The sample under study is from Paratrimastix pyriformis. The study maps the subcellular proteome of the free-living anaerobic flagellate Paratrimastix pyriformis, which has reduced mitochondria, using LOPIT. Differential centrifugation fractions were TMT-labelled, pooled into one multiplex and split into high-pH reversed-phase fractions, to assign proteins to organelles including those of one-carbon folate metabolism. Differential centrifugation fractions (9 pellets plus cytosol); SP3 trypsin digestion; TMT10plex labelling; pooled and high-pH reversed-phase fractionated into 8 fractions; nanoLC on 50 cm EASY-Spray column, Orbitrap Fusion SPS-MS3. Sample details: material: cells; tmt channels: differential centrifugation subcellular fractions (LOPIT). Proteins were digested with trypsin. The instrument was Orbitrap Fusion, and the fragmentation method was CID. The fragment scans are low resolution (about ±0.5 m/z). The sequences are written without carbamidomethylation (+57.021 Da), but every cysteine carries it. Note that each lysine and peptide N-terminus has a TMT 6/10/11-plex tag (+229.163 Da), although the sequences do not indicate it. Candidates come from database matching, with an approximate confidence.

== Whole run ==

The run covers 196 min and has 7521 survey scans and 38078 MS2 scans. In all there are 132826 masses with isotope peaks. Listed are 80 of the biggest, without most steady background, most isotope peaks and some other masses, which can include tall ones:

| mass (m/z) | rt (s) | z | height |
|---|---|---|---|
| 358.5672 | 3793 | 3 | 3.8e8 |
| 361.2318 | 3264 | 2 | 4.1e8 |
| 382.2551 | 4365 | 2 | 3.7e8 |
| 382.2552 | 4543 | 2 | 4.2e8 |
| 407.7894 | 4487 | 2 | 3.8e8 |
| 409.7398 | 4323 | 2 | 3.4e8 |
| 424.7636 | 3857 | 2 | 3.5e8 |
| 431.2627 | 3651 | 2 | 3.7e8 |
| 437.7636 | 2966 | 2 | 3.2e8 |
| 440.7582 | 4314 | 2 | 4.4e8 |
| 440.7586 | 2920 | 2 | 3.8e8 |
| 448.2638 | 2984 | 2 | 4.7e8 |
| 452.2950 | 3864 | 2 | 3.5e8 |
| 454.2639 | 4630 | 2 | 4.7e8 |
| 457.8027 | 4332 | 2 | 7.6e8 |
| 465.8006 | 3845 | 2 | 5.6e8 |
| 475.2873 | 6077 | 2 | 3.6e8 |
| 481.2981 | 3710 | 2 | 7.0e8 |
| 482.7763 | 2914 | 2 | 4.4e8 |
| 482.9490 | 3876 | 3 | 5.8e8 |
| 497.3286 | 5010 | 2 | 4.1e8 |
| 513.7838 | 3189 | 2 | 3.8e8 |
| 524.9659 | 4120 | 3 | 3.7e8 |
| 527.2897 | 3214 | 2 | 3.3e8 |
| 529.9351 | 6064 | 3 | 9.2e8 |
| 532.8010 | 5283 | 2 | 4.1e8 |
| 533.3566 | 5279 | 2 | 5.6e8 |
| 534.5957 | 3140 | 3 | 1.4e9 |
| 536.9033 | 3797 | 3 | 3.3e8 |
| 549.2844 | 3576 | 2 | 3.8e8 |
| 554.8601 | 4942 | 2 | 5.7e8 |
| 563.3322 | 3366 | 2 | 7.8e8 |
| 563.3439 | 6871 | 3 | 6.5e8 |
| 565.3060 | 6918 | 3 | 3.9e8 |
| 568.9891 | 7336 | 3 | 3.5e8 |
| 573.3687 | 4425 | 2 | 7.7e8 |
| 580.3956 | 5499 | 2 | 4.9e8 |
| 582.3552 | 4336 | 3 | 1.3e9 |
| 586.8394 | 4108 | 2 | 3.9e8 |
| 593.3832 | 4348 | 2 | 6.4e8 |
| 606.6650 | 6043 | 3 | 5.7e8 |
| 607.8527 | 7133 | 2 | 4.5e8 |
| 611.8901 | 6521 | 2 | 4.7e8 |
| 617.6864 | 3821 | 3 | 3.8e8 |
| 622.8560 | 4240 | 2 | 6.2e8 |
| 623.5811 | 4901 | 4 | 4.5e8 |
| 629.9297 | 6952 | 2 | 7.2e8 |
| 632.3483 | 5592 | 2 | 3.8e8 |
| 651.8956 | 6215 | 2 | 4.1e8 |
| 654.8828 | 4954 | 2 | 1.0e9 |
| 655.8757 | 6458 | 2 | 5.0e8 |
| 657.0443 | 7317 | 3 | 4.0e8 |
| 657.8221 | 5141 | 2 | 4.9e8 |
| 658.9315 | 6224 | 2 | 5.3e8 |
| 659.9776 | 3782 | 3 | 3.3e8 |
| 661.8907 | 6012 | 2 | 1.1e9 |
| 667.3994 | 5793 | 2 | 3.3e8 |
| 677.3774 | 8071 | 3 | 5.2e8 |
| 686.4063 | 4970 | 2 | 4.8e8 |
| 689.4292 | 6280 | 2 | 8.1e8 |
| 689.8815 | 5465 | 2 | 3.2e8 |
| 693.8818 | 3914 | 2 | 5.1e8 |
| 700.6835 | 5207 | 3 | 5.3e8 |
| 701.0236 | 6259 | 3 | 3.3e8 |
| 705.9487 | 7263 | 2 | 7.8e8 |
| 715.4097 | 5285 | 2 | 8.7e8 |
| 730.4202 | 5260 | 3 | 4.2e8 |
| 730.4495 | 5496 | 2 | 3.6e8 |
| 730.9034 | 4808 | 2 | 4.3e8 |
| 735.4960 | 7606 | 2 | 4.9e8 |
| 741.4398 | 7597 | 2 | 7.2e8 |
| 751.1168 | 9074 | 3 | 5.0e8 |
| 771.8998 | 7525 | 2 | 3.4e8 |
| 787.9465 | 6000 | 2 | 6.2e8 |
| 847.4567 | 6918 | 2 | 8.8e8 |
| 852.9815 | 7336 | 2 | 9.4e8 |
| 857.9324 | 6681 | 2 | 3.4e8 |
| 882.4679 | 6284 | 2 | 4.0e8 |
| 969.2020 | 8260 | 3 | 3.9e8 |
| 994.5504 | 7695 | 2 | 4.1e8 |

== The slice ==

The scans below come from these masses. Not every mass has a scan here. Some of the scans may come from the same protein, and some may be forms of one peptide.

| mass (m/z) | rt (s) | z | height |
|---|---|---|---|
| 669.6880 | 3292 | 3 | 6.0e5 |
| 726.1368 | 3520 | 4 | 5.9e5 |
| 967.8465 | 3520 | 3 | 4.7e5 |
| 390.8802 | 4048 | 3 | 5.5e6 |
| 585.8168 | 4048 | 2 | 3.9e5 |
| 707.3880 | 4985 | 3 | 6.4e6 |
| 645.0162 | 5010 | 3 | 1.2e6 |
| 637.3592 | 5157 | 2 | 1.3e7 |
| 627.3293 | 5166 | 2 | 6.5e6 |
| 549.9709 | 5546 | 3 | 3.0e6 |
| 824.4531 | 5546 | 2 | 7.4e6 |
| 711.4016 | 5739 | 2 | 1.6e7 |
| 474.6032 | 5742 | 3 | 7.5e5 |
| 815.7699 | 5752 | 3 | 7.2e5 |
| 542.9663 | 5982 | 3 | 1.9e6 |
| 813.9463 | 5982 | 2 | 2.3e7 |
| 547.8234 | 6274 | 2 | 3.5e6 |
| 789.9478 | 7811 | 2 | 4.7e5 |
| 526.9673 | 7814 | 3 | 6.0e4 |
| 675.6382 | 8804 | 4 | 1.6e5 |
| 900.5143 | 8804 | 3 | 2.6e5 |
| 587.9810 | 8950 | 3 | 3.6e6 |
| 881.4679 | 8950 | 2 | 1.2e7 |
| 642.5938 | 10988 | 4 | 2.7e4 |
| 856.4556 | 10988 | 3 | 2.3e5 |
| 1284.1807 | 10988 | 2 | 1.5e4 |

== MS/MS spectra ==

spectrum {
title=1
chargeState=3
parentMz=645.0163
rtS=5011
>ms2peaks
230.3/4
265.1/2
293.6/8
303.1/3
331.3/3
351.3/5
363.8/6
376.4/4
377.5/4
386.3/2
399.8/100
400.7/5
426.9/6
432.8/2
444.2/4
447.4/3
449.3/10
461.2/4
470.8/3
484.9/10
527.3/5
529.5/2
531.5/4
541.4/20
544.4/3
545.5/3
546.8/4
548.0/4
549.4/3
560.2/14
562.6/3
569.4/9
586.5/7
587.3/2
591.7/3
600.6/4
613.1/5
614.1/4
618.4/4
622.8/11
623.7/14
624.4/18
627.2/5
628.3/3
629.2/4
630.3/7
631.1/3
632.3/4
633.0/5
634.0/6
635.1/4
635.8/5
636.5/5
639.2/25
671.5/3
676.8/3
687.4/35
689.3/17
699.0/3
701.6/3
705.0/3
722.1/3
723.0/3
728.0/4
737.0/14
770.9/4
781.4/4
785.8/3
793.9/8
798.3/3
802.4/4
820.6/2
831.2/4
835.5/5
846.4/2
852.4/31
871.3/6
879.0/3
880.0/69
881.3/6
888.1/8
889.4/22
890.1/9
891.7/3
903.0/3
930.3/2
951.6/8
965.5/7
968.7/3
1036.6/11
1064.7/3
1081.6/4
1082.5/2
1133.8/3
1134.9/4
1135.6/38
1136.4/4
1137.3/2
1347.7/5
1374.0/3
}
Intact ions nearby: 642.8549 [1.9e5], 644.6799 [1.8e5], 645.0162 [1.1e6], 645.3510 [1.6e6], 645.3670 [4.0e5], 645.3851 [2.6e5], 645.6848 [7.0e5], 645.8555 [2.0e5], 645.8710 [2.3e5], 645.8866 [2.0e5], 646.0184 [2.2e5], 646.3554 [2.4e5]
Fragment matches:
| m/z | ion |
|---|---|
| 331.3 | b1 |
| 399.8 | b5++ |
| 444.2 | y4-NH3 |
| 449.3 | b6++ |
| 461.2 | y4 |
| 484.9 | b7++ |
| 541.4 | b8++ |
| 560.2 | y5 |
| 569.4 | b3-NH3 |
| 586.5 | b3 |
| 587.3 | b3 isotope |
| 622.8 | b9++ |
| 639.2 | precursor-H2O+++ |
| 687.4 | b10++ |
| 689.3 | y6 |
| 737.0 | b11++ |
| 781.4 | b5-NH3 |
| 793.9 | b12++ |
| 852.4 | y7 |
| 880.0 | b14++ |
| 965.5 | y8 |
| 968.7 | b7 |
| 1036.6 | y9 |
| 1081.6 | b8 |
| 1082.5 | b8 isotope |
| 1135.6 | y10 |
| 1347.7 | y12 |
Peptide call: TVRPDVAIYEVNGDR - confident, 99%
Protein: Eukaryotic translation initiation factor 3 subunit B (PAPYR_5684, A0ABQ8UJ95)

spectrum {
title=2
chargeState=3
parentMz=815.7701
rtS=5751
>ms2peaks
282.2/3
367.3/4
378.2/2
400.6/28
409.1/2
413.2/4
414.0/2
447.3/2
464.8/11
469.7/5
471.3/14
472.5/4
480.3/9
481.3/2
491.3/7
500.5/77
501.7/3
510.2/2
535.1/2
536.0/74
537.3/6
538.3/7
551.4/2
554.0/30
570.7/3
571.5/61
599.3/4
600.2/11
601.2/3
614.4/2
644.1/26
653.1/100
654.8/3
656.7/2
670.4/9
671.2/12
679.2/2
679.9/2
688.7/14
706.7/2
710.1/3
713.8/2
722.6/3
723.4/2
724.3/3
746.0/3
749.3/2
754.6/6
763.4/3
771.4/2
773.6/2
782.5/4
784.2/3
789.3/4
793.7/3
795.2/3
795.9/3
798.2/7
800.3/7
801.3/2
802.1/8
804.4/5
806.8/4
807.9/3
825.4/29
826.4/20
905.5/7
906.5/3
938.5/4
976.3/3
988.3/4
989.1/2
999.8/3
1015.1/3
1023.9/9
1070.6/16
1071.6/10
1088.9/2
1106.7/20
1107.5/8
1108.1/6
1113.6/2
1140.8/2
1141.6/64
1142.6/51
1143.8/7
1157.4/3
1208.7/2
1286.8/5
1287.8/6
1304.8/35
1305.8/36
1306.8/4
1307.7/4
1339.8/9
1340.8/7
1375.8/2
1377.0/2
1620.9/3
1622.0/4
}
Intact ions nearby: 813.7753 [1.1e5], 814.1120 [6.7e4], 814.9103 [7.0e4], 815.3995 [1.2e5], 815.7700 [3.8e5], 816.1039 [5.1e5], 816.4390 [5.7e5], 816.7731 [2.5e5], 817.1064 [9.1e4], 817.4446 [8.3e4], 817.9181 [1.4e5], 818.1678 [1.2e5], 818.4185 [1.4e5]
Fragment matches:
| m/z | ion |
|---|---|
| 464.8 | b6++ |
| 471.3 | y5 or b2 |
| 500.5 | b7++ |
| 536.0 | b8++ |
| 554.0 | y12++ |
| 571.5 | b9++ |
| 599.3 | y7 |
| 600.2 | b3 |
| 601.2 | b3 isotope |
| 644.1 | y14-H2O++ |
| 653.1 | y14++ |
| 670.4 | b11++ |
| 671.2 | b4 |
| 688.7 | y15++ |
| 782.5 | b5-H2O |
| 802.1 | b14-H2O++ |
| 825.4 | y9 |
| 826.4 | y9 isotope |
| 938.5 | y10 |
| 1023.9 | b19++ |
| 1070.6 | b8 |
| 1071.6 | b8 isotope |
| 1106.7 | y12 |
| 1141.6 | b9 |
| 1142.6 | b9 isotope |
| 1304.8 | y14 |
| 1339.8 | b11 |
| 1340.8 | b11 isotope |
| 1375.8 | y15 |
| 1377.0 | y15 isotope |
| 1620.9 | b14 |
Peptide call: QIEAEQAAAPTPALPEGAAPAGR - confident, 99%
Protein: RNA cytidine acetyltransferase (PAPYR_795, A0ABQ8UV75)

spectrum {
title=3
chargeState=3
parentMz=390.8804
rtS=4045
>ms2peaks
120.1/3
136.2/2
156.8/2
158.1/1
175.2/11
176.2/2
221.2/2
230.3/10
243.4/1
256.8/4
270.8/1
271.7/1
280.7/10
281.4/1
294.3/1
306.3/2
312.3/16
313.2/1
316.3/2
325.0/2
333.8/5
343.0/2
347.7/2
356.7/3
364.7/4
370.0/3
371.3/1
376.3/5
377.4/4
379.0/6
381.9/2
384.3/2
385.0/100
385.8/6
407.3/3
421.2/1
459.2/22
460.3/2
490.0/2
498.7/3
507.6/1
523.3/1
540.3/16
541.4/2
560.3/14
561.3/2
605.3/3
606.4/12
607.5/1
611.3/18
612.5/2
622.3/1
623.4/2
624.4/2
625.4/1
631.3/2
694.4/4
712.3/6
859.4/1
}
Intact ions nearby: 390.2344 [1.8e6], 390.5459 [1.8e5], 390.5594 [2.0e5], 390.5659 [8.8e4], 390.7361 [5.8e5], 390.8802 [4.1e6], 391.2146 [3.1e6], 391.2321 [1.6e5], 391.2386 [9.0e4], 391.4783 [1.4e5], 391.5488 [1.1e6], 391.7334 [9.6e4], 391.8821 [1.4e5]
Fragment matches:
| m/z | ion |
|---|---|
| 120.1 | imm(F) |
| 136.2 | imm(Y) |
| 175.2 | y1 |
| 230.3 | y3++ |
| 280.7 | y4++ |
| 312.3 | y2 |
| 316.3 | y5++ |
| 356.7 | b4++ |
| 385.0 | precursor-H2O+++ |
| 459.2 | y3 |
| 460.3 | y3 isotope |
| 498.7 | b6++ |
| 540.3 | b2 |
| 541.4 | b2 isotope |
| 560.3 | y4 |
| 561.3 | y4 isotope |
| 611.3 | b3 |
| 612.5 | b3 isotope |
| 694.4 | b4-H2O |
| 712.3 | b4 |
Peptide call: FYATFHR - confident, 99%
Protein: Eukaryotic translation initiation factor 3 subunit B (PAPYR_5684, A0ABQ8UJ95)

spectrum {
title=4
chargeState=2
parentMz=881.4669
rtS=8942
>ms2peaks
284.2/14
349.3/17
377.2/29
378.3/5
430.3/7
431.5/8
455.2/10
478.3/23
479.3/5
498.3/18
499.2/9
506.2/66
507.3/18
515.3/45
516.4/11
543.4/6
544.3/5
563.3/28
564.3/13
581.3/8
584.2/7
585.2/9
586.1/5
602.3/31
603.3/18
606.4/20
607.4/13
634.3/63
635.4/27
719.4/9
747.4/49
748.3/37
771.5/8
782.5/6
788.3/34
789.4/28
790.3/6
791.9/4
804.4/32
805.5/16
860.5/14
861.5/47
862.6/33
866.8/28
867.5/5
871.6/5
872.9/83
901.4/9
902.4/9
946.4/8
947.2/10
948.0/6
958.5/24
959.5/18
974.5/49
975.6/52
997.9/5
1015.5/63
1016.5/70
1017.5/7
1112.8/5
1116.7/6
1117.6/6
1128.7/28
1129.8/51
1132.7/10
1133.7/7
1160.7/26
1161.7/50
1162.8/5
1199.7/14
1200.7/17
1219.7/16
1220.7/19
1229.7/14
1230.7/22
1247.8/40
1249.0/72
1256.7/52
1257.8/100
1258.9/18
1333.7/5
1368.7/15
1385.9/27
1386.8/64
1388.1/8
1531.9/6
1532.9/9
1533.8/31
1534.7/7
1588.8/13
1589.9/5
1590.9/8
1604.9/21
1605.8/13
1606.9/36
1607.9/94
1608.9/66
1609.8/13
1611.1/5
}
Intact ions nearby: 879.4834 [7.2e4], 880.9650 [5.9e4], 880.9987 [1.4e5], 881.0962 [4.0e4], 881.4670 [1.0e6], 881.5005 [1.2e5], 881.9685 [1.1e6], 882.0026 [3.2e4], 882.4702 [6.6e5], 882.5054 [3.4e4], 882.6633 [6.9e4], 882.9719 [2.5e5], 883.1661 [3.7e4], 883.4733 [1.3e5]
Fragment matches:
| m/z | ion |
|---|---|
| 349.3 | a1 |
| 377.2 | b1 |
| 378.3 | b1 isotope |
| 478.3 | a2 |
| 498.3 | y4-NH3 |
| 506.2 | b2 |
| 507.3 | b2 isotope |
| 515.3 | y4 |
| 516.4 | y4 isotope |
| 563.3 | b3 |
| 564.3 | b3 isotope |
| 584.2 | y5-H2O |
| 585.2 | y5-NH3 |
| 602.3 | y5 |
| 606.4 | a4 |
| 634.3 | b4 |
| 635.4 | b4 isotope |
| 719.4 | a5 |
| 747.4 | b5 |
| 788.3 | y6 |
| 804.4 | b6 |
| 805.5 | b6 isotope |
| 861.5 | b7 |
| 862.6 | b7 isotope |
| 872.9 | precursor-H2O++ |
| 901.4 | y7 |
| 958.5 | y8 |
| 959.5 | y8 isotope |
| 974.5 | b8 |
| 1015.5 | y9 |
| 1128.7 | y10 |
| 1132.7 | a9 |
| 1160.7 | b9 |
| 1199.7 | y11 |
| 1219.7 | a10 |
| 1229.7 | b10-H2O |
| 1247.8 | b10 |
| 1256.7 | y12 |
| 1368.7 | y13-NH3 |
| 1385.9 | y13 |
Peptide call: FEGALGGIWSPWGR - confident, 99%
Protein: Eukaryotic translation initiation factor 3 subunit B (PAPYR_5684, A0ABQ8UJ95)

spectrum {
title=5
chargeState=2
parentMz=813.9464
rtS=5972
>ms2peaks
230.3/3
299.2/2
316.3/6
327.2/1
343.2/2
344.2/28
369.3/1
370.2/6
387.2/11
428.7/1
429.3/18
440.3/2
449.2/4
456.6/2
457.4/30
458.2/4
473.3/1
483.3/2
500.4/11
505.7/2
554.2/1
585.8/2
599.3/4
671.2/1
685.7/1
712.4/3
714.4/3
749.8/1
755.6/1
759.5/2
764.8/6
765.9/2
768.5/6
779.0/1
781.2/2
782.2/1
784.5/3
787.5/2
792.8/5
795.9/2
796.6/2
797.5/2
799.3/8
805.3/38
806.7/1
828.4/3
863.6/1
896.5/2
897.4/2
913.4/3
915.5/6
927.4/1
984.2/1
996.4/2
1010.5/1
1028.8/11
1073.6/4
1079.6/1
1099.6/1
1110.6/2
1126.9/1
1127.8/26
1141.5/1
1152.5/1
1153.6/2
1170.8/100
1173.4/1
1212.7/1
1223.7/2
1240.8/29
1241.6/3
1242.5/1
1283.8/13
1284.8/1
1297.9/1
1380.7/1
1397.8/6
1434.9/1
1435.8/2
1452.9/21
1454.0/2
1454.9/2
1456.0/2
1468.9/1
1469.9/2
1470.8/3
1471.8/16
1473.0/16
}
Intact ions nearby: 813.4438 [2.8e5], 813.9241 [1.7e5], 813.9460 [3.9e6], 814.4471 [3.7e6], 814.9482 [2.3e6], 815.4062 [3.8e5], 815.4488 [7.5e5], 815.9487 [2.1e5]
Fragment matches:
| m/z | ion |
|---|---|
| 316.3 | a1 |
| 344.2 | b1 |
| 370.2 | y3-NH3 |
| 387.2 | y3 |
| 429.3 | a2 |
| 440.3 | b2-NH3 |
| 457.4 | b2 |
| 458.2 | b2 isotope |
| 483.3 | y4-NH3 |
| 500.4 | y4 |
| 599.3 | y5 |
| 712.4 | y6 |
| 714.4 | b4 |
| 805.3 | precursor-H2O++ |
| 828.4 | b5 |
| 897.4 | b6-H2O |
| 913.4 | y8 |
| 915.5 | b6 |
| 1028.8 | b7 |
| 1073.6 | y9 |
| 1127.8 | b8 |
| 1170.8 | y10 |
| 1240.8 | b9 |
| 1241.6 | b9 isotope |
| 1283.8 | y11 |
| 1284.8 | y11 isotope |
| 1452.9 | b11 |
| 1454.0 | b11 isotope |
Peptide call: NLPCNSLVLPDR - confident, 99%
Protein: Eukaryotic translation initiation factor 3 subunit B (PAPYR_5684, A0ABQ8UJ95)

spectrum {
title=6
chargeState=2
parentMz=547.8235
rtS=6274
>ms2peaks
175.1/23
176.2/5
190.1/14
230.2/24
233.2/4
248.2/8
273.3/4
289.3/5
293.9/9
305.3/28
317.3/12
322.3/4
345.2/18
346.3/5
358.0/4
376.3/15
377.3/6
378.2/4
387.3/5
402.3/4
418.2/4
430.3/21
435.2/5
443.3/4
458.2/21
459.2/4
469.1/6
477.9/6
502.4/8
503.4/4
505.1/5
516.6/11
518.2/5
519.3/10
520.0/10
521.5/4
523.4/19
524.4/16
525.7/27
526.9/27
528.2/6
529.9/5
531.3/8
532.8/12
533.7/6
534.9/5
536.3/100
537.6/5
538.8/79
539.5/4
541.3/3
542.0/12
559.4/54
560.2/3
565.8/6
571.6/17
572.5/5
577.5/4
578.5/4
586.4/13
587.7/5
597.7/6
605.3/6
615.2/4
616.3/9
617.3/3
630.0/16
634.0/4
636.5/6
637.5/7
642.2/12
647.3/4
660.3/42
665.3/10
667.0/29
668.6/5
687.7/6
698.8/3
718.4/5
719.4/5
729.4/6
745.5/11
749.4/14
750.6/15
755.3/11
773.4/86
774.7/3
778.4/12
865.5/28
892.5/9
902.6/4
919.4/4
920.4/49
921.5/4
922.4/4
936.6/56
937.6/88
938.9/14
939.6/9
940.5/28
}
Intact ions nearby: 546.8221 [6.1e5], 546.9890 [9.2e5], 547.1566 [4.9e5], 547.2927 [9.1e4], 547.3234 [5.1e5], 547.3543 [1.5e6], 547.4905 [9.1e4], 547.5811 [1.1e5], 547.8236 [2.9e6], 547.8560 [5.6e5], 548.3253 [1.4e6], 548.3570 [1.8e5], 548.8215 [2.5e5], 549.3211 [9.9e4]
Fragment matches:
| m/z | ion |
|---|---|
| 175.1 | y1 |
| 317.3 | b1 |
| 322.3 | y2 |
| 402.3 | a2 |
| 418.2 | y3-NH3 |
| 430.3 | b2 |
| 435.2 | y3 |
| 519.3 | y4-NH3 |
| 531.3 | a3 |
| 536.3 | y4 |
| 538.8 | precursor-H2O++ |
| 541.3 | b3-H2O |
| 559.4 | b3 |
| 560.2 | b3 isotope |
| 647.3 | y5-H2O |
| 660.3 | b4 |
| 665.3 | y5 |
| 745.5 | a5 |
| 773.4 | b5 |
| 778.4 | y6 |
| 892.5 | a6 |
| 902.6 | b6-H2O |
| 920.4 | b6 |
| 921.5 | b6 isotope |
Peptide call: SLETLFR - confident, 99%
Protein: Sec20 C-terminal domain-containing protein (PAPYR_2138, A0ABQ8UQW5)

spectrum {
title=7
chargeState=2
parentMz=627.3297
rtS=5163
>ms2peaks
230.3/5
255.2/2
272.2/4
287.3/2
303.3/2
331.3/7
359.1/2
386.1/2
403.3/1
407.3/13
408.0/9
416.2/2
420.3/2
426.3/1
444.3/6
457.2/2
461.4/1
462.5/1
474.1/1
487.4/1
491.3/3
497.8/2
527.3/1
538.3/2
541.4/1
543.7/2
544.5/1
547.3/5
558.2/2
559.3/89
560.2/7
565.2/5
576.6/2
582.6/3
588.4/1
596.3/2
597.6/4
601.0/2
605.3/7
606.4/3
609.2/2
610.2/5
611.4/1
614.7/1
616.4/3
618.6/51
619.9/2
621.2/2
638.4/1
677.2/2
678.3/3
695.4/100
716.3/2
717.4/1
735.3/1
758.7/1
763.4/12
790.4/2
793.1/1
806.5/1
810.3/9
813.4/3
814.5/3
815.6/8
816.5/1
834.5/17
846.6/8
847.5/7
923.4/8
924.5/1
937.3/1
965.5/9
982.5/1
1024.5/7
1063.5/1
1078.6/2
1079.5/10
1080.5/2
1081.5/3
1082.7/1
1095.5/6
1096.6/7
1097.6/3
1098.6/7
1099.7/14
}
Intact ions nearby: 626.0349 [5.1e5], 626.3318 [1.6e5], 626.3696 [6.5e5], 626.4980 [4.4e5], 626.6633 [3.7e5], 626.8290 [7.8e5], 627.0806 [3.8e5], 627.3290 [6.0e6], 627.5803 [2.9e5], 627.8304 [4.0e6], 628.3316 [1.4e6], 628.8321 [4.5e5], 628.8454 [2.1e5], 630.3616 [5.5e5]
Fragment matches:
| m/z | ion |
|---|---|
| 272.2 | y2-NH3 |
| 331.3 | b1 |
| 420.3 | y3 |
| 444.3 | b2 |
| 491.3 | y4 |
| 559.3 | b3 |
| 560.2 | b3 isotope |
| 616.4 | b4 |
| 618.6 | precursor-H2O++ |
| 678.3 | y6-NH3 |
| 695.4 | y6 |
| 763.4 | b5 |
| 810.3 | y7 |
| 834.5 | b6 |
| 923.4 | y8 |
| 924.5 | y8 isotope |
| 965.5 | b7 |
| 1079.5 | b8 |
| 1080.5 | b8 isotope |
Peptide call: TIDGFAMNR - confident, 99%
Protein: SWIB/MDM2 and DEK domain protein (PAPYR_3864, A0ABQ8UNX2)

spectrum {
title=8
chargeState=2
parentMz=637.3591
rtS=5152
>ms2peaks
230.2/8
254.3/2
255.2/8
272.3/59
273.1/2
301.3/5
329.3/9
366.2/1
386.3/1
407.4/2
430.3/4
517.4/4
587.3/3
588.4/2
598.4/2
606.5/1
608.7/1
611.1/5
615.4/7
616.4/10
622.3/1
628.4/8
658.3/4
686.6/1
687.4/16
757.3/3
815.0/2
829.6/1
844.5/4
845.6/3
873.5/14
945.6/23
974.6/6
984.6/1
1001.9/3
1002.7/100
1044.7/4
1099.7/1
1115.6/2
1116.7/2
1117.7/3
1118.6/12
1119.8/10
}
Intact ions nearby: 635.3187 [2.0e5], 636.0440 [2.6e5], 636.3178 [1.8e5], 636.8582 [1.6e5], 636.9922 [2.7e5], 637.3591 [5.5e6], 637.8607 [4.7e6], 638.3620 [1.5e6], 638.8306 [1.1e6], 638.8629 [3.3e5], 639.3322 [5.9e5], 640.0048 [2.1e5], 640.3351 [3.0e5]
Fragment matches:
| m/z | ion |
|---|---|
| 254.3 | y2-H2O |
| 255.2 | y2-NH3 |
| 272.3 | y2 |
| 301.3 | a1 |
| 329.3 | b1 |
| 430.3 | b2 |
| 517.4 | b3 |
| 587.3 | y4 |
| 598.4 | b4-H2O |
| 616.4 | b4 |
| 628.4 | precursor-H2O++ |
| 658.3 | y5 |
| 687.4 | b5 |
| 757.3 | y6 |
| 844.5 | y7 |
| 873.5 | b6 |
| 945.6 | y8 |
| 974.6 | a7 |
| 984.6 | b7-H2O |
| 1002.7 | b7 |
| 1099.7 | b8 |
Peptide call: VTSVAWEPR - confident, 99%
Protein: Eukaryotic translation initiation factor 3 subunit B (PAPYR_5684, A0ABQ8UJ95)

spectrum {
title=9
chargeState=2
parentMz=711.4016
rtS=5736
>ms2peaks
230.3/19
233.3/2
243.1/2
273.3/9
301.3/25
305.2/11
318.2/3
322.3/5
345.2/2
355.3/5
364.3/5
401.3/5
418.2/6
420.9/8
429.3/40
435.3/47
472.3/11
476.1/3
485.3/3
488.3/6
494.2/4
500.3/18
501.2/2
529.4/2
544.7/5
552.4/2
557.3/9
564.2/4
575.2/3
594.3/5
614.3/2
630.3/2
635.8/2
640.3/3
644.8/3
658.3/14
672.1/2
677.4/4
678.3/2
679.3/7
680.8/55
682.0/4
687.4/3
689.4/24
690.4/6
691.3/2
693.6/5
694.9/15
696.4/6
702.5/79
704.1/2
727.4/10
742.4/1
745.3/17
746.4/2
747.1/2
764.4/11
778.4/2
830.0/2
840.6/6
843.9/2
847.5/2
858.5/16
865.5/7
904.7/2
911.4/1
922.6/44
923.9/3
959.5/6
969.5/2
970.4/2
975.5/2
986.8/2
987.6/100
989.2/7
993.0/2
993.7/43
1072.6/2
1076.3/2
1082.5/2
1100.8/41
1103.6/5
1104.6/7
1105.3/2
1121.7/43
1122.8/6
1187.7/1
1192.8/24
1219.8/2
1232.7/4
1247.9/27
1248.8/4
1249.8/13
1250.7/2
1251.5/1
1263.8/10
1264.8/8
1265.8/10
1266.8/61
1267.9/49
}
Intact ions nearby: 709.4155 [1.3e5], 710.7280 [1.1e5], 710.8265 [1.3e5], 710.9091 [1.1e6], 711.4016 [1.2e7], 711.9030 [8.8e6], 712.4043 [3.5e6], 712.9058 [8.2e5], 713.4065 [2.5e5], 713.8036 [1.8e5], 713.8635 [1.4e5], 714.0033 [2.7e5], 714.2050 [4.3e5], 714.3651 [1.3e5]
Fragment matches:
| m/z | ion |
|---|---|
| 273.3 | a1 |
| 301.3 | b1 |
| 305.2 | y2-NH3 |
| 322.3 | y2 |
| 401.3 | a2 |
| 418.2 | y3-NH3 |
| 429.3 | b2 |
| 435.3 | y3 |
| 472.3 | a3 |
| 500.3 | b3 |
| 501.2 | b3 isotope |
| 529.4 | a4 |
| 557.3 | b4 |
| 564.2 | y4 |
| 658.3 | b5 |
| 677.4 | y5 |
| 678.3 | y5 isotope |
| 702.5 | precursor-H2O++ |
| 727.4 | b6-H2O |
| 745.3 | b6 |
| 764.4 | y6 |
| 840.6 | b7-H2O |
| 858.5 | b7 |
| 865.5 | y7 |
| 922.6 | y8 |
| 975.5 | y9-H2O |
| 987.6 | b8 |
| 993.7 | y9 |
| 1100.8 | b9 |
| 1103.6 | y10-H2O |
| 1104.6 | y10-NH3 |
| 1121.7 | y10 |
| 1122.8 | y10 isotope |
| 1219.8 | a10 |
| 1247.9 | b10 |
| 1248.8 | b10 isotope |
Peptide call: AQAGTSLEIFR - confident, 99%
Protein: Eukaryotic translation initiation factor 3 subunit B (PAPYR_5684, A0ABQ8UJ95)

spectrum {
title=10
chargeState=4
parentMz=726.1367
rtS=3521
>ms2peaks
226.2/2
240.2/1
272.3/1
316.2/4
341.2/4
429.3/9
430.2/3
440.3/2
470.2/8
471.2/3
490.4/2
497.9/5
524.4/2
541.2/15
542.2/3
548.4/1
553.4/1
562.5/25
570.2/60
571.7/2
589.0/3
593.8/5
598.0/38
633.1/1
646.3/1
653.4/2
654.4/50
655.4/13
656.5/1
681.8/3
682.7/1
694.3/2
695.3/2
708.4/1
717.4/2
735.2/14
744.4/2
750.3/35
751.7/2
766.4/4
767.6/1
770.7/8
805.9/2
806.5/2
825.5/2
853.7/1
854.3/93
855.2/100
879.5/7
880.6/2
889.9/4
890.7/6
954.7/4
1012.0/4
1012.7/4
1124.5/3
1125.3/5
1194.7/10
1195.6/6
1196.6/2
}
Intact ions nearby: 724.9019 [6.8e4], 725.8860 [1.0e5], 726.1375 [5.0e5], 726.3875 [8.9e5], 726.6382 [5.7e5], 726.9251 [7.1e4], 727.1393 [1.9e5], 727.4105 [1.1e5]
Fragment matches:
| m/z | ion |
|---|---|
| 429.3 | b2 |
| 430.2 | b2 isotope |
| 490.4 | y11+++ |
| 562.5 | b8++ |
| 570.2 | y14+++ |
| 593.8 | y15+++ |
| 598.0 | b9++ |
| 654.4 | b4 |
| 655.4 | b4 isotope |
| 681.8 | b11++ |
| 717.4 | b12++ |
| 735.2 | y11++ |
| 750.3 | y19+++ |
| 770.7 | y12++ |
| 854.3 | y14++ |
| 879.5 | b6 |
| 880.6 | b6 isotope |
| 889.9 | y15++ |
| 954.7 | y16++ |
| 1012.0 | y17++ |
| 1124.5 | y19++ |
| 1194.7 | b9 |
| 1195.6 | b9 isotope |
Peptide call: AQPQPQDEAPAAPAQEQTGKPQR - confident, 99%
Protein: RNA cytidine acetyltransferase (PAPYR_795, A0ABQ8UV75)

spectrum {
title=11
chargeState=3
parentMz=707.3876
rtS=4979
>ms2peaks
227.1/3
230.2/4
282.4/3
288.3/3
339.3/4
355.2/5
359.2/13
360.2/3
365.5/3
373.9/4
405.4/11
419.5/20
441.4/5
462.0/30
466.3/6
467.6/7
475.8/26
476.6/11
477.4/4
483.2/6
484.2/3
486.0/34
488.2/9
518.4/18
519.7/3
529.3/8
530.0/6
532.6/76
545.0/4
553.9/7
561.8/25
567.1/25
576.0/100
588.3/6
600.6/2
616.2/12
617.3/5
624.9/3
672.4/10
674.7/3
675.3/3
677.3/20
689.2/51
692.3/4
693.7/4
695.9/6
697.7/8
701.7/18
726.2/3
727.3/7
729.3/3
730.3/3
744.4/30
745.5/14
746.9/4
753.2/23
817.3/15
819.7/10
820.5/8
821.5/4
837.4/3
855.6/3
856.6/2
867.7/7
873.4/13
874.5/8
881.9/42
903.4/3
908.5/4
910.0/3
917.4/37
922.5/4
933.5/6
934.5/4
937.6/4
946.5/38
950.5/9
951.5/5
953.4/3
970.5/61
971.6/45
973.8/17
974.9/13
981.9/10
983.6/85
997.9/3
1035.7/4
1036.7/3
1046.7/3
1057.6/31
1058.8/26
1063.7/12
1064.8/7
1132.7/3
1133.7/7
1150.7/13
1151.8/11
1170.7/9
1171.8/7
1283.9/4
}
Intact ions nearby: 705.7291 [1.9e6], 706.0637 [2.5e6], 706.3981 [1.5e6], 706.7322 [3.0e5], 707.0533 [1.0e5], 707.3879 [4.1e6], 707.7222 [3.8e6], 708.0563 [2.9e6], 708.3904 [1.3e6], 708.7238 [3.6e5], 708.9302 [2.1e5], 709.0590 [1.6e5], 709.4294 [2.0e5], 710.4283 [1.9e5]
Fragment matches:
| m/z | ion |
|---|---|
| 288.3 | y2 |
| 359.2 | y3 |
| 360.2 | y3 isotope |
| 419.5 | b5++ |
| 466.3 | b2-NH3 |
| 475.8 | b6++ |
| 483.2 | b2 |
| 484.2 | b2 isotope |
| 486.0 | y8++ |
| 488.2 | y4 |
| 529.3 | y9++ |
| 532.6 | b7++ |
| 567.1 | b8-H2O++ |
| 576.0 | b8++ |
| 616.2 | y5 |
| 617.3 | y5 isotope |
| 677.3 | b4 |
| 689.2 | b10++ |
| 701.7 | precursor-H2O+++ |
| 744.4 | y6 |
| 745.5 | y6 isotope |
| 753.2 | b11++ |
| 817.3 | b12++ |
| 819.7 | y14++ |
| 837.4 | b5 |
| 873.4 | y7 |
| 874.5 | y7 isotope |
| 881.9 | b13++ |
| 917.4 | b14++ |
| 933.5 | b6-NH3 |
| 934.5 | b6-NH3 isotope |
| 950.5 | b6 |
| 951.5 | b6 isotope |
| 970.5 | y8 |
| 971.6 | y8 isotope |
| 973.8 | b15++ |
| 1057.6 | y9 |
| 1058.8 | y9 isotope |
| 1063.7 | b7 |
| 1064.8 | b7 isotope |
| 1150.7 | b8 |
| 1151.8 | b8 isotope |
| 1170.7 | y10 |
| 1171.8 | y10 isotope |
Peptide call: PRPPCLLSPEQQEAIR - confident, 99%
Protein: Eukaryotic translation initiation factor 3 subunit B (PAPYR_5684, A0ABQ8UJ95)

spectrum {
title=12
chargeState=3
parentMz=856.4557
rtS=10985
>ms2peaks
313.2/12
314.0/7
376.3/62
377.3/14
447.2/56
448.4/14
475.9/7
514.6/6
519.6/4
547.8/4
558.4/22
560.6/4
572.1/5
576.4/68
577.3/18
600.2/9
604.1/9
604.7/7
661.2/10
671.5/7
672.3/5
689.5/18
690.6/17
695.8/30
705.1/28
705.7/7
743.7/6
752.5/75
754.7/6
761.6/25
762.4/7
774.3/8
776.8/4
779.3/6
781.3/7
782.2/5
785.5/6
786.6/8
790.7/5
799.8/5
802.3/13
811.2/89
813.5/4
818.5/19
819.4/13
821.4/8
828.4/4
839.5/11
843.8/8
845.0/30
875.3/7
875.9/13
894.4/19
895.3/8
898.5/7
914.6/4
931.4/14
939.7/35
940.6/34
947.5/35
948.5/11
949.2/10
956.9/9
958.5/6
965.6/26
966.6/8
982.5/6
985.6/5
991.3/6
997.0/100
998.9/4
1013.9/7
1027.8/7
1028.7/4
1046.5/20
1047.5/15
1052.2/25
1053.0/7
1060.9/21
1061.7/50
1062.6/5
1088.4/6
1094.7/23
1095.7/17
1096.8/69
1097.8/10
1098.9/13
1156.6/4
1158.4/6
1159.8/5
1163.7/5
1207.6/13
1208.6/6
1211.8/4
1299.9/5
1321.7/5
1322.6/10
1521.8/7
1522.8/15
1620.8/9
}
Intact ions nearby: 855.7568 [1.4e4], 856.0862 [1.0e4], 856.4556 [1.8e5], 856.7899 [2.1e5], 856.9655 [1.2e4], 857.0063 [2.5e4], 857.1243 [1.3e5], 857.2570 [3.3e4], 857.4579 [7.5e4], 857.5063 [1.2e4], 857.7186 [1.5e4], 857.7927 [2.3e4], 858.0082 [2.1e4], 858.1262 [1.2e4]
Fragment matches:
| m/z | ion |
|---|---|
| 376.3 | y1 |
| 377.3 | y1 isotope |
| 447.2 | y2 |
| 448.4 | y2 isotope |
| 558.4 | y3-H2O |
| 576.4 | y3 |
| 577.3 | y3 isotope |
| 661.2 | b10++ |
| 671.5 | y4-H2O |
| 689.5 | y4 |
| 695.8 | b11-H2O++ |
| 705.1 | b11++ |
| 752.5 | b12-H2O++ |
| 761.6 | b12++ |
| 781.3 | b5 |
| 802.3 | y12++ or b13-H2O++ |
| 811.2 | b13++ |
| 818.5 | y5 |
| 875.9 | b14++ |
| 894.4 | b6 or y14++ |
| 939.7 | b15++ |
| 947.5 | y6 |
| 948.5 | y6 isotope |
| 965.6 | b7 |
| 966.6 | b7 isotope |
| 1046.5 | y7 |
| 1047.5 | y7 isotope |
| 1052.2 | b17-H2O++ |
| 1060.9 | b17++ |
| 1094.7 | b8 |
| 1095.7 | b8 isotope |
| 1096.8 | b18++ |
| 1159.8 | y8 |
| 1207.6 | b9 |
| 1208.6 | b9 isotope |
| 1321.7 | b10 |
| 1521.8 | b12 |
| 1620.8 | b13 |
Peptide call: SDSFDLAELNSLVEEIEAK - confident, 99%
Protein: Serine/threonine-protein kinase pakC (PAPYR_10077, A0ABQ8UAK5)

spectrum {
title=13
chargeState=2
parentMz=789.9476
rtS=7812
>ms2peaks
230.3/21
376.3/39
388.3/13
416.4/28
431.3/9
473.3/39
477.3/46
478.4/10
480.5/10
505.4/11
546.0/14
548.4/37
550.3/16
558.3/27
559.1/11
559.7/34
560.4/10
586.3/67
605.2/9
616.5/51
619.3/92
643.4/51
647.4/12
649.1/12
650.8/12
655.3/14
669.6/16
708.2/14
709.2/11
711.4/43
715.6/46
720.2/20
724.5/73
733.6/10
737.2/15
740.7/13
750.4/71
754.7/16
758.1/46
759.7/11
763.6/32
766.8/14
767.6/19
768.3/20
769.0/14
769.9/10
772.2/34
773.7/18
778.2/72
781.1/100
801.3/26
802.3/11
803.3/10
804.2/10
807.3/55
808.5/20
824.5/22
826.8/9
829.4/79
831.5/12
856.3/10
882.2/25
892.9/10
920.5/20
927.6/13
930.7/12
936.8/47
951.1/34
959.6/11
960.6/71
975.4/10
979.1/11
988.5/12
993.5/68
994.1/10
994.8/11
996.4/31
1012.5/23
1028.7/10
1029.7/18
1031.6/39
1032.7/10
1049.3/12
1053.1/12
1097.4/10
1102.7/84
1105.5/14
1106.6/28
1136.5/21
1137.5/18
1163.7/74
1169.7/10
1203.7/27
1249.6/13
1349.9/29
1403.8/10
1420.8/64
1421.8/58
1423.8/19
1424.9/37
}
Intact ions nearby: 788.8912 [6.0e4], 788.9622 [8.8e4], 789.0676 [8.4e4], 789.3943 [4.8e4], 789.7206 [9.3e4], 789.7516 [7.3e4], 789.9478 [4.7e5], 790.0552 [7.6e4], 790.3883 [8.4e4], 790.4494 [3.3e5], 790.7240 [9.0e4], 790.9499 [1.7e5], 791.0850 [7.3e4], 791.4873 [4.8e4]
Fragment matches:
| m/z | ion |
|---|---|
| 376.3 | y1 |
| 388.3 | a1 |
| 416.4 | b1 |
| 473.3 | b2 |
| 477.3 | y2 |
| 478.4 | y2 isotope |
| 548.4 | y3 |
| 558.3 | a3 |
| 586.3 | b3 |
| 619.3 | y4 |
| 643.4 | b4 |
| 750.4 | y5 |
| 781.1 | precursor-H2O++ |
| 829.4 | b5 |
| 936.8 | y6 |
| 960.6 | b6 |
| 993.5 | y7 |
| 1031.6 | b7 |
| 1032.7 | b7 isotope |
| 1102.7 | b8 |
| 1106.6 | y8 |
| 1163.7 | y9 |
| 1203.7 | b9 |
Peptide call: WGLGWMAATK - confident, 99%
Protein: Sec20 C-terminal domain-containing protein (PAPYR_2138, A0ABQ8UQW5)

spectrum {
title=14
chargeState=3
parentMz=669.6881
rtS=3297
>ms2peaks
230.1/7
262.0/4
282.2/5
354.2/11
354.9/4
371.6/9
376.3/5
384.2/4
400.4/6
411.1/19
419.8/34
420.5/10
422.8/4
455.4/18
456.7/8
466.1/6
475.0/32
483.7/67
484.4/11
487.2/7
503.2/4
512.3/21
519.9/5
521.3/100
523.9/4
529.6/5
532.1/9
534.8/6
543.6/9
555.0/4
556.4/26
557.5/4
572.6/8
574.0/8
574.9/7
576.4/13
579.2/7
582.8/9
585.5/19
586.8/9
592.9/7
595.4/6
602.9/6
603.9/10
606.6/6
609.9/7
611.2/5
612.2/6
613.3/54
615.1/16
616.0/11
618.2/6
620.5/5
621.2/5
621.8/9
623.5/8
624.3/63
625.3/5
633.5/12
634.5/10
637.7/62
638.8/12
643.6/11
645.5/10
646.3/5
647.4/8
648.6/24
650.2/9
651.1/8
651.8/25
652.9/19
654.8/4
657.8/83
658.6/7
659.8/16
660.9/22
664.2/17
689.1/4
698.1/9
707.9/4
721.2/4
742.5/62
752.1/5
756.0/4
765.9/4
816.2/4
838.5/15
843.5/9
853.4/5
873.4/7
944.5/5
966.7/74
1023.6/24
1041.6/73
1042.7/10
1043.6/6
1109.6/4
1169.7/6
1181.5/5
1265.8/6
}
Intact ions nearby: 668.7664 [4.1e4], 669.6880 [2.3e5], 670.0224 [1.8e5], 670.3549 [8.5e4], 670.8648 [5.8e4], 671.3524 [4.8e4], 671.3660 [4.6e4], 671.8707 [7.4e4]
Fragment matches:
| m/z | ion |
|---|---|
| 400.4 | y4 |
| 419.8 | b7++ |
| 455.4 | b3 |
| 487.2 | y5 |
| 512.3 | y11-H2O++ |
| 521.3 | y11++ |
| 556.4 | b4 |
| 557.5 | b4 isotope |
| 576.4 | y12-H2O++ |
| 582.8 | b10++ |
| 585.5 | y12++ |
| 613.3 | b5 |
| 624.3 | b11-H2O++ |
| 633.5 | b11++ |
| 645.5 | y7 |
| 646.3 | y7 isotope |
| 664.2 | precursor-H2O+++ |
| 698.1 | y14++ |
| 742.5 | y8 |
| 838.5 | b7 |
| 843.5 | y9 |
| 944.5 | y10 |
| 966.7 | b8 |
| 1023.6 | y11-H2O |
| 1041.6 | y11 |
| 1042.7 | y11 isotope |
| 1169.7 | y12 |
| 1265.8 | b11 |
Peptide call: GPATGPQQPTTPASSGPAR - confident, 99%
Protein: PH domain-containing protein (PAPYR_8163, A0ABQ8UBC8)

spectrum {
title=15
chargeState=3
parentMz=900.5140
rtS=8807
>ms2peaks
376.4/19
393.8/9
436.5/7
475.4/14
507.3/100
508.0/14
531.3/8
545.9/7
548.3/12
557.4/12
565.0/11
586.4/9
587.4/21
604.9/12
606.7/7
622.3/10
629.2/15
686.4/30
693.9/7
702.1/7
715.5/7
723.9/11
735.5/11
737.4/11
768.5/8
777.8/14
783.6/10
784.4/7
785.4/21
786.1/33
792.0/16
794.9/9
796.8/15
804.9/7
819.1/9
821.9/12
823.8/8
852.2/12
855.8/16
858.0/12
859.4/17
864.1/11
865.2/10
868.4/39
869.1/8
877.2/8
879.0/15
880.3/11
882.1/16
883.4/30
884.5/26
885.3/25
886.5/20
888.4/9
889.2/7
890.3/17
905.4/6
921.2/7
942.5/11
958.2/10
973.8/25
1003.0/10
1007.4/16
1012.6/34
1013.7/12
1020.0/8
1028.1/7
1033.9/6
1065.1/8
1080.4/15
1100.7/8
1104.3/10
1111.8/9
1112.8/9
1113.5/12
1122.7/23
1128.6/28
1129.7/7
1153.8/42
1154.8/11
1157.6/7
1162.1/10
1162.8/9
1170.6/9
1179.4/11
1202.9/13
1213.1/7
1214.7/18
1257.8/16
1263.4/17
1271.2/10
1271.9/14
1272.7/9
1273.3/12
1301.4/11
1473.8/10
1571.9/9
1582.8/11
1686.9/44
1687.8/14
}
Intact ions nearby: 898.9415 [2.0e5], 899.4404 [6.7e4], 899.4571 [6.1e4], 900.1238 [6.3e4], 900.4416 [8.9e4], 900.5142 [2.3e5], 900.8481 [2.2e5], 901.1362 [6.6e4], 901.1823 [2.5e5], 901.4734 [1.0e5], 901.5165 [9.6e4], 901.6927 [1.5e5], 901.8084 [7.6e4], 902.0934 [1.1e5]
Fragment matches:
| m/z | ion |
|---|---|
| 436.5 | y5++ |
| 507.3 | y7++ |
| 557.4 | b3 |
| 565.0 | y8++ |
| 629.2 | y3 or y9++ |
| 686.4 | b4 |
| 693.9 | y10++ |
| 737.4 | y11++ |
| 768.5 | b5-NH3 |
| 942.5 | y6 |
| 958.2 | y15++ |
| 1007.4 | y16++ |
| 1012.6 | b7 |
| 1113.5 | b8 or y18-H2O++ |
| 1122.7 | y18++ |
| 1128.6 | y8 |
| 1129.7 | y8 isotope |
| 1179.4 | y19++ |
| 1214.7 | b18++ |
| 1257.8 | y9 |
| 1263.4 | b19++ |
| 1473.8 | y11 |
| 1571.9 | b12 |
| 1686.9 | b13 |
Peptide call: IITEVVQTLSEEN[+0.9840]AAEIKPR - confident, 98%
Protein: SWIB/MDM2 and DEK domain protein (PAPYR_3864, A0ABQ8UNX2)

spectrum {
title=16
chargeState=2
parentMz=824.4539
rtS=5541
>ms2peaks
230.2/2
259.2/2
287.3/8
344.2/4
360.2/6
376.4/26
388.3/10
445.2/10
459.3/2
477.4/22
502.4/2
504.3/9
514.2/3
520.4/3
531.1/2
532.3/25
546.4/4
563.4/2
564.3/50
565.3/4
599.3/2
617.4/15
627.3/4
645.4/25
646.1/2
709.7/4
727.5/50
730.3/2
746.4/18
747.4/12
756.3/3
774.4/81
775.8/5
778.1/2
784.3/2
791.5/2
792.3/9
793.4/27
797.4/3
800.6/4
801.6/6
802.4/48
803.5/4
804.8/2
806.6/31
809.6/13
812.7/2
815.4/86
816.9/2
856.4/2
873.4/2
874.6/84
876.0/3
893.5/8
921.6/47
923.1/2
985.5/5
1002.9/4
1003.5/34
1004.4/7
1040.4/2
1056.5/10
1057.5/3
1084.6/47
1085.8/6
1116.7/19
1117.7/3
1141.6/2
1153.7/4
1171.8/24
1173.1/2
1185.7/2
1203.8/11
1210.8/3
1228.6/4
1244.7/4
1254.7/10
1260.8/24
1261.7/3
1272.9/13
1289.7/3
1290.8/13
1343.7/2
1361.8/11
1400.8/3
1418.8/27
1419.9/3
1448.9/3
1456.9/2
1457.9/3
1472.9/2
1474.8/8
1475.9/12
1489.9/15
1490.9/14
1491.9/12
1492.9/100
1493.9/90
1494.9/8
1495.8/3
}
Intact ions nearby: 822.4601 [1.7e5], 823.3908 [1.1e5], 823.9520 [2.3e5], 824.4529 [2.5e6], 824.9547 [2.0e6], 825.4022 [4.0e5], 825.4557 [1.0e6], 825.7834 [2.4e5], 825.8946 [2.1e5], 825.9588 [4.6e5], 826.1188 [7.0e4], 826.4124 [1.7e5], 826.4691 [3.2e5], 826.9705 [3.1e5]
Fragment matches:
| m/z | ion |
|---|---|
| 287.3 | b1 |
| 360.2 | a2 |
| 376.4 | y1 |
| 388.3 | b2 |
| 445.2 | b3 |
| 459.3 | y2-H2O |
| 477.4 | y2 |
| 504.3 | a4 |
| 532.3 | b4 |
| 546.4 | y3-H2O |
| 564.3 | y3 |
| 565.3 | y3 isotope |
| 617.4 | a5 |
| 627.3 | b5-H2O |
| 645.4 | b5 |
| 727.5 | y4 |
| 746.4 | a6 |
| 774.4 | b6 |
| 815.4 | precursor-H2O++ |
| 874.6 | y5 |
| 893.5 | a7 |
| 921.6 | b7 |
| 985.5 | y6-H2O |
| 1003.5 | y6 |
| 1004.4 | y6 isotope |
| 1056.5 | a8 |
| 1084.6 | b8 |
| 1116.7 | y7 |
| 1117.7 | y7 isotope |
| 1153.7 | b9-H2O |
| 1171.8 | b9 |
| 1185.7 | y8-H2O |
| 1203.8 | y8 |
| 1244.7 | a10 |
| 1254.7 | b10-H2O |
| 1260.8 | y9 |
| 1261.7 | y9 isotope |
| 1272.9 | b10 |
| 1361.8 | y10 |
Peptide call: GTGSLEFYSTK - confident, 99%
Protein: Eukaryotic translation initiation factor 3 subunit B (PAPYR_5684, A0ABQ8UJ95)

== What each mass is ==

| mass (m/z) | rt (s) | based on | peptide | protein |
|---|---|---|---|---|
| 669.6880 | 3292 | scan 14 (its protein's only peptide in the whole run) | GPATGPQQPTTPASSGPAR | PH domain-containing protein (A0ABQ8UBC8) (rests on one peptide) |
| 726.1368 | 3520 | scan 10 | AQPQPQDEAPAAPAQEQTGKPQR | RNA cytidine acetyltransferase (A0ABQ8UV75) |
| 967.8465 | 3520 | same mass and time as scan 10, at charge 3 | AQPQPQDEAPAAPAQEQTGKPQR | RNA cytidine acetyltransferase (A0ABQ8UV75) |
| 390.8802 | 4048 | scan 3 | FYATFHR | Eukaryotic translation initiation factor 3 subunit B (A0ABQ8UJ95) |
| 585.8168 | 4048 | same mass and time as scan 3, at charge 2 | FYATFHR | Eukaryotic translation initiation factor 3 subunit B (A0ABQ8UJ95) |
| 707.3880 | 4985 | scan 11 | PRPPCLLSPEQQEAIR | Eukaryotic translation initiation factor 3 subunit B (A0ABQ8UJ95) |
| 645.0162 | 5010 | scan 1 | TVRPDVAIYEVNGDR | Eukaryotic translation initiation factor 3 subunit B (A0ABQ8UJ95) |
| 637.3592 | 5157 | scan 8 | VTSVAWEPR | Eukaryotic translation initiation factor 3 subunit B (A0ABQ8UJ95) |
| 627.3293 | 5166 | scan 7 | TIDGFAMNR | SWIB/MDM2 and DEK domain protein (A0ABQ8UNX2) |
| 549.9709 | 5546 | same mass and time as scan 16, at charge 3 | GTGSLEFYSTK | Eukaryotic translation initiation factor 3 subunit B (A0ABQ8UJ95) |
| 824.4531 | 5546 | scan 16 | GTGSLEFYSTK | Eukaryotic translation initiation factor 3 subunit B (A0ABQ8UJ95) |
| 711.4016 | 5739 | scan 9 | AQAGTSLEIFR | Eukaryotic translation initiation factor 3 subunit B (A0ABQ8UJ95) |
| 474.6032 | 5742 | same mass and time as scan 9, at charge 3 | AQAGTSLEIFR | Eukaryotic translation initiation factor 3 subunit B (A0ABQ8UJ95) |
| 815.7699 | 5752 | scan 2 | QIEAEQAAAPTPALPEGAAPAGR | RNA cytidine acetyltransferase (A0ABQ8UV75) |
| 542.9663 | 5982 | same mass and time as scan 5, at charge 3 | NLPCNSLVLPDR | Eukaryotic translation initiation factor 3 subunit B (A0ABQ8UJ95) |
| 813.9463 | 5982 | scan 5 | NLPCNSLVLPDR | Eukaryotic translation initiation factor 3 subunit B (A0ABQ8UJ95) |
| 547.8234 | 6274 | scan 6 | SLETLFR | Sec20 C-terminal domain-containing protein (A0ABQ8UQW5) |
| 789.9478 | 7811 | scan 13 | WGLGWMAATK | Sec20 C-terminal domain-containing protein (A0ABQ8UQW5) |
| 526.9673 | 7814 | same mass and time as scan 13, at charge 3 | WGLGWMAATK | Sec20 C-terminal domain-containing protein (A0ABQ8UQW5) |
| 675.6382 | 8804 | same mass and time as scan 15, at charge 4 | IITEVVQTLSEEN[+0.9840]AAEIKPR | SWIB/MDM2 and DEK domain protein (A0ABQ8UNX2) |
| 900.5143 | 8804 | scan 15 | IITEVVQTLSEEN[+0.9840]AAEIKPR | SWIB/MDM2 and DEK domain protein (A0ABQ8UNX2) |
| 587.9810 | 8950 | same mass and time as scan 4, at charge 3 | FEGALGGIWSPWGR | Eukaryotic translation initiation factor 3 subunit B (A0ABQ8UJ95) |
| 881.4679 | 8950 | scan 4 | FEGALGGIWSPWGR | Eukaryotic translation initiation factor 3 subunit B (A0ABQ8UJ95) |
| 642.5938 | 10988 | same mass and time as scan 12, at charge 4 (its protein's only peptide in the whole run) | SDSFDLAELNSLVEEIEAK | Serine/threonine-protein kinase pakC (A0ABQ8UAK5) (rests on one peptide) |
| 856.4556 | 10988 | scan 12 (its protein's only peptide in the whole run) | SDSFDLAELNSLVEEIEAK | Serine/threonine-protein kinase pakC (A0ABQ8UAK5) (rests on one peptide) |
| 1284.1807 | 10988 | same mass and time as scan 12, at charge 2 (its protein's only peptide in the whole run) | SDSFDLAELNSLVEEIEAK | Serine/threonine-protein kinase pakC (A0ABQ8UAK5) (rests on one peptide) |

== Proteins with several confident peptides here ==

- Scans 1, 3, 4, 5, 8, 9, 11 and 16: 8 peptides of Eukaryotic translation initiation factor 3 subunit B (PAPYR_5684, A0ABQ8UJ95). These scans cover residues 183-203, 430-440, 445-465, 477-491, 521-531 and 595-610 of its 745 residues.
- Scans 2 and 10: 2 peptides of RNA cytidine acetyltransferase (PAPYR_795, A0ABQ8UV75). These scans cover residues 292-314 and 405-427 of its 445 residues.
- Scans 6 and 13: 2 peptides of Sec20 C-terminal domain-containing protein (PAPYR_2138, A0ABQ8UQW5). These scans cover residues 92-98 and 251-260 of its 357 residues.
- Scans 7 and 15: 2 peptides of SWIB/MDM2 and DEK domain protein (PAPYR_3864, A0ABQ8UNX2). These scans cover residues 86-105 and 254-262 of its 299 residues.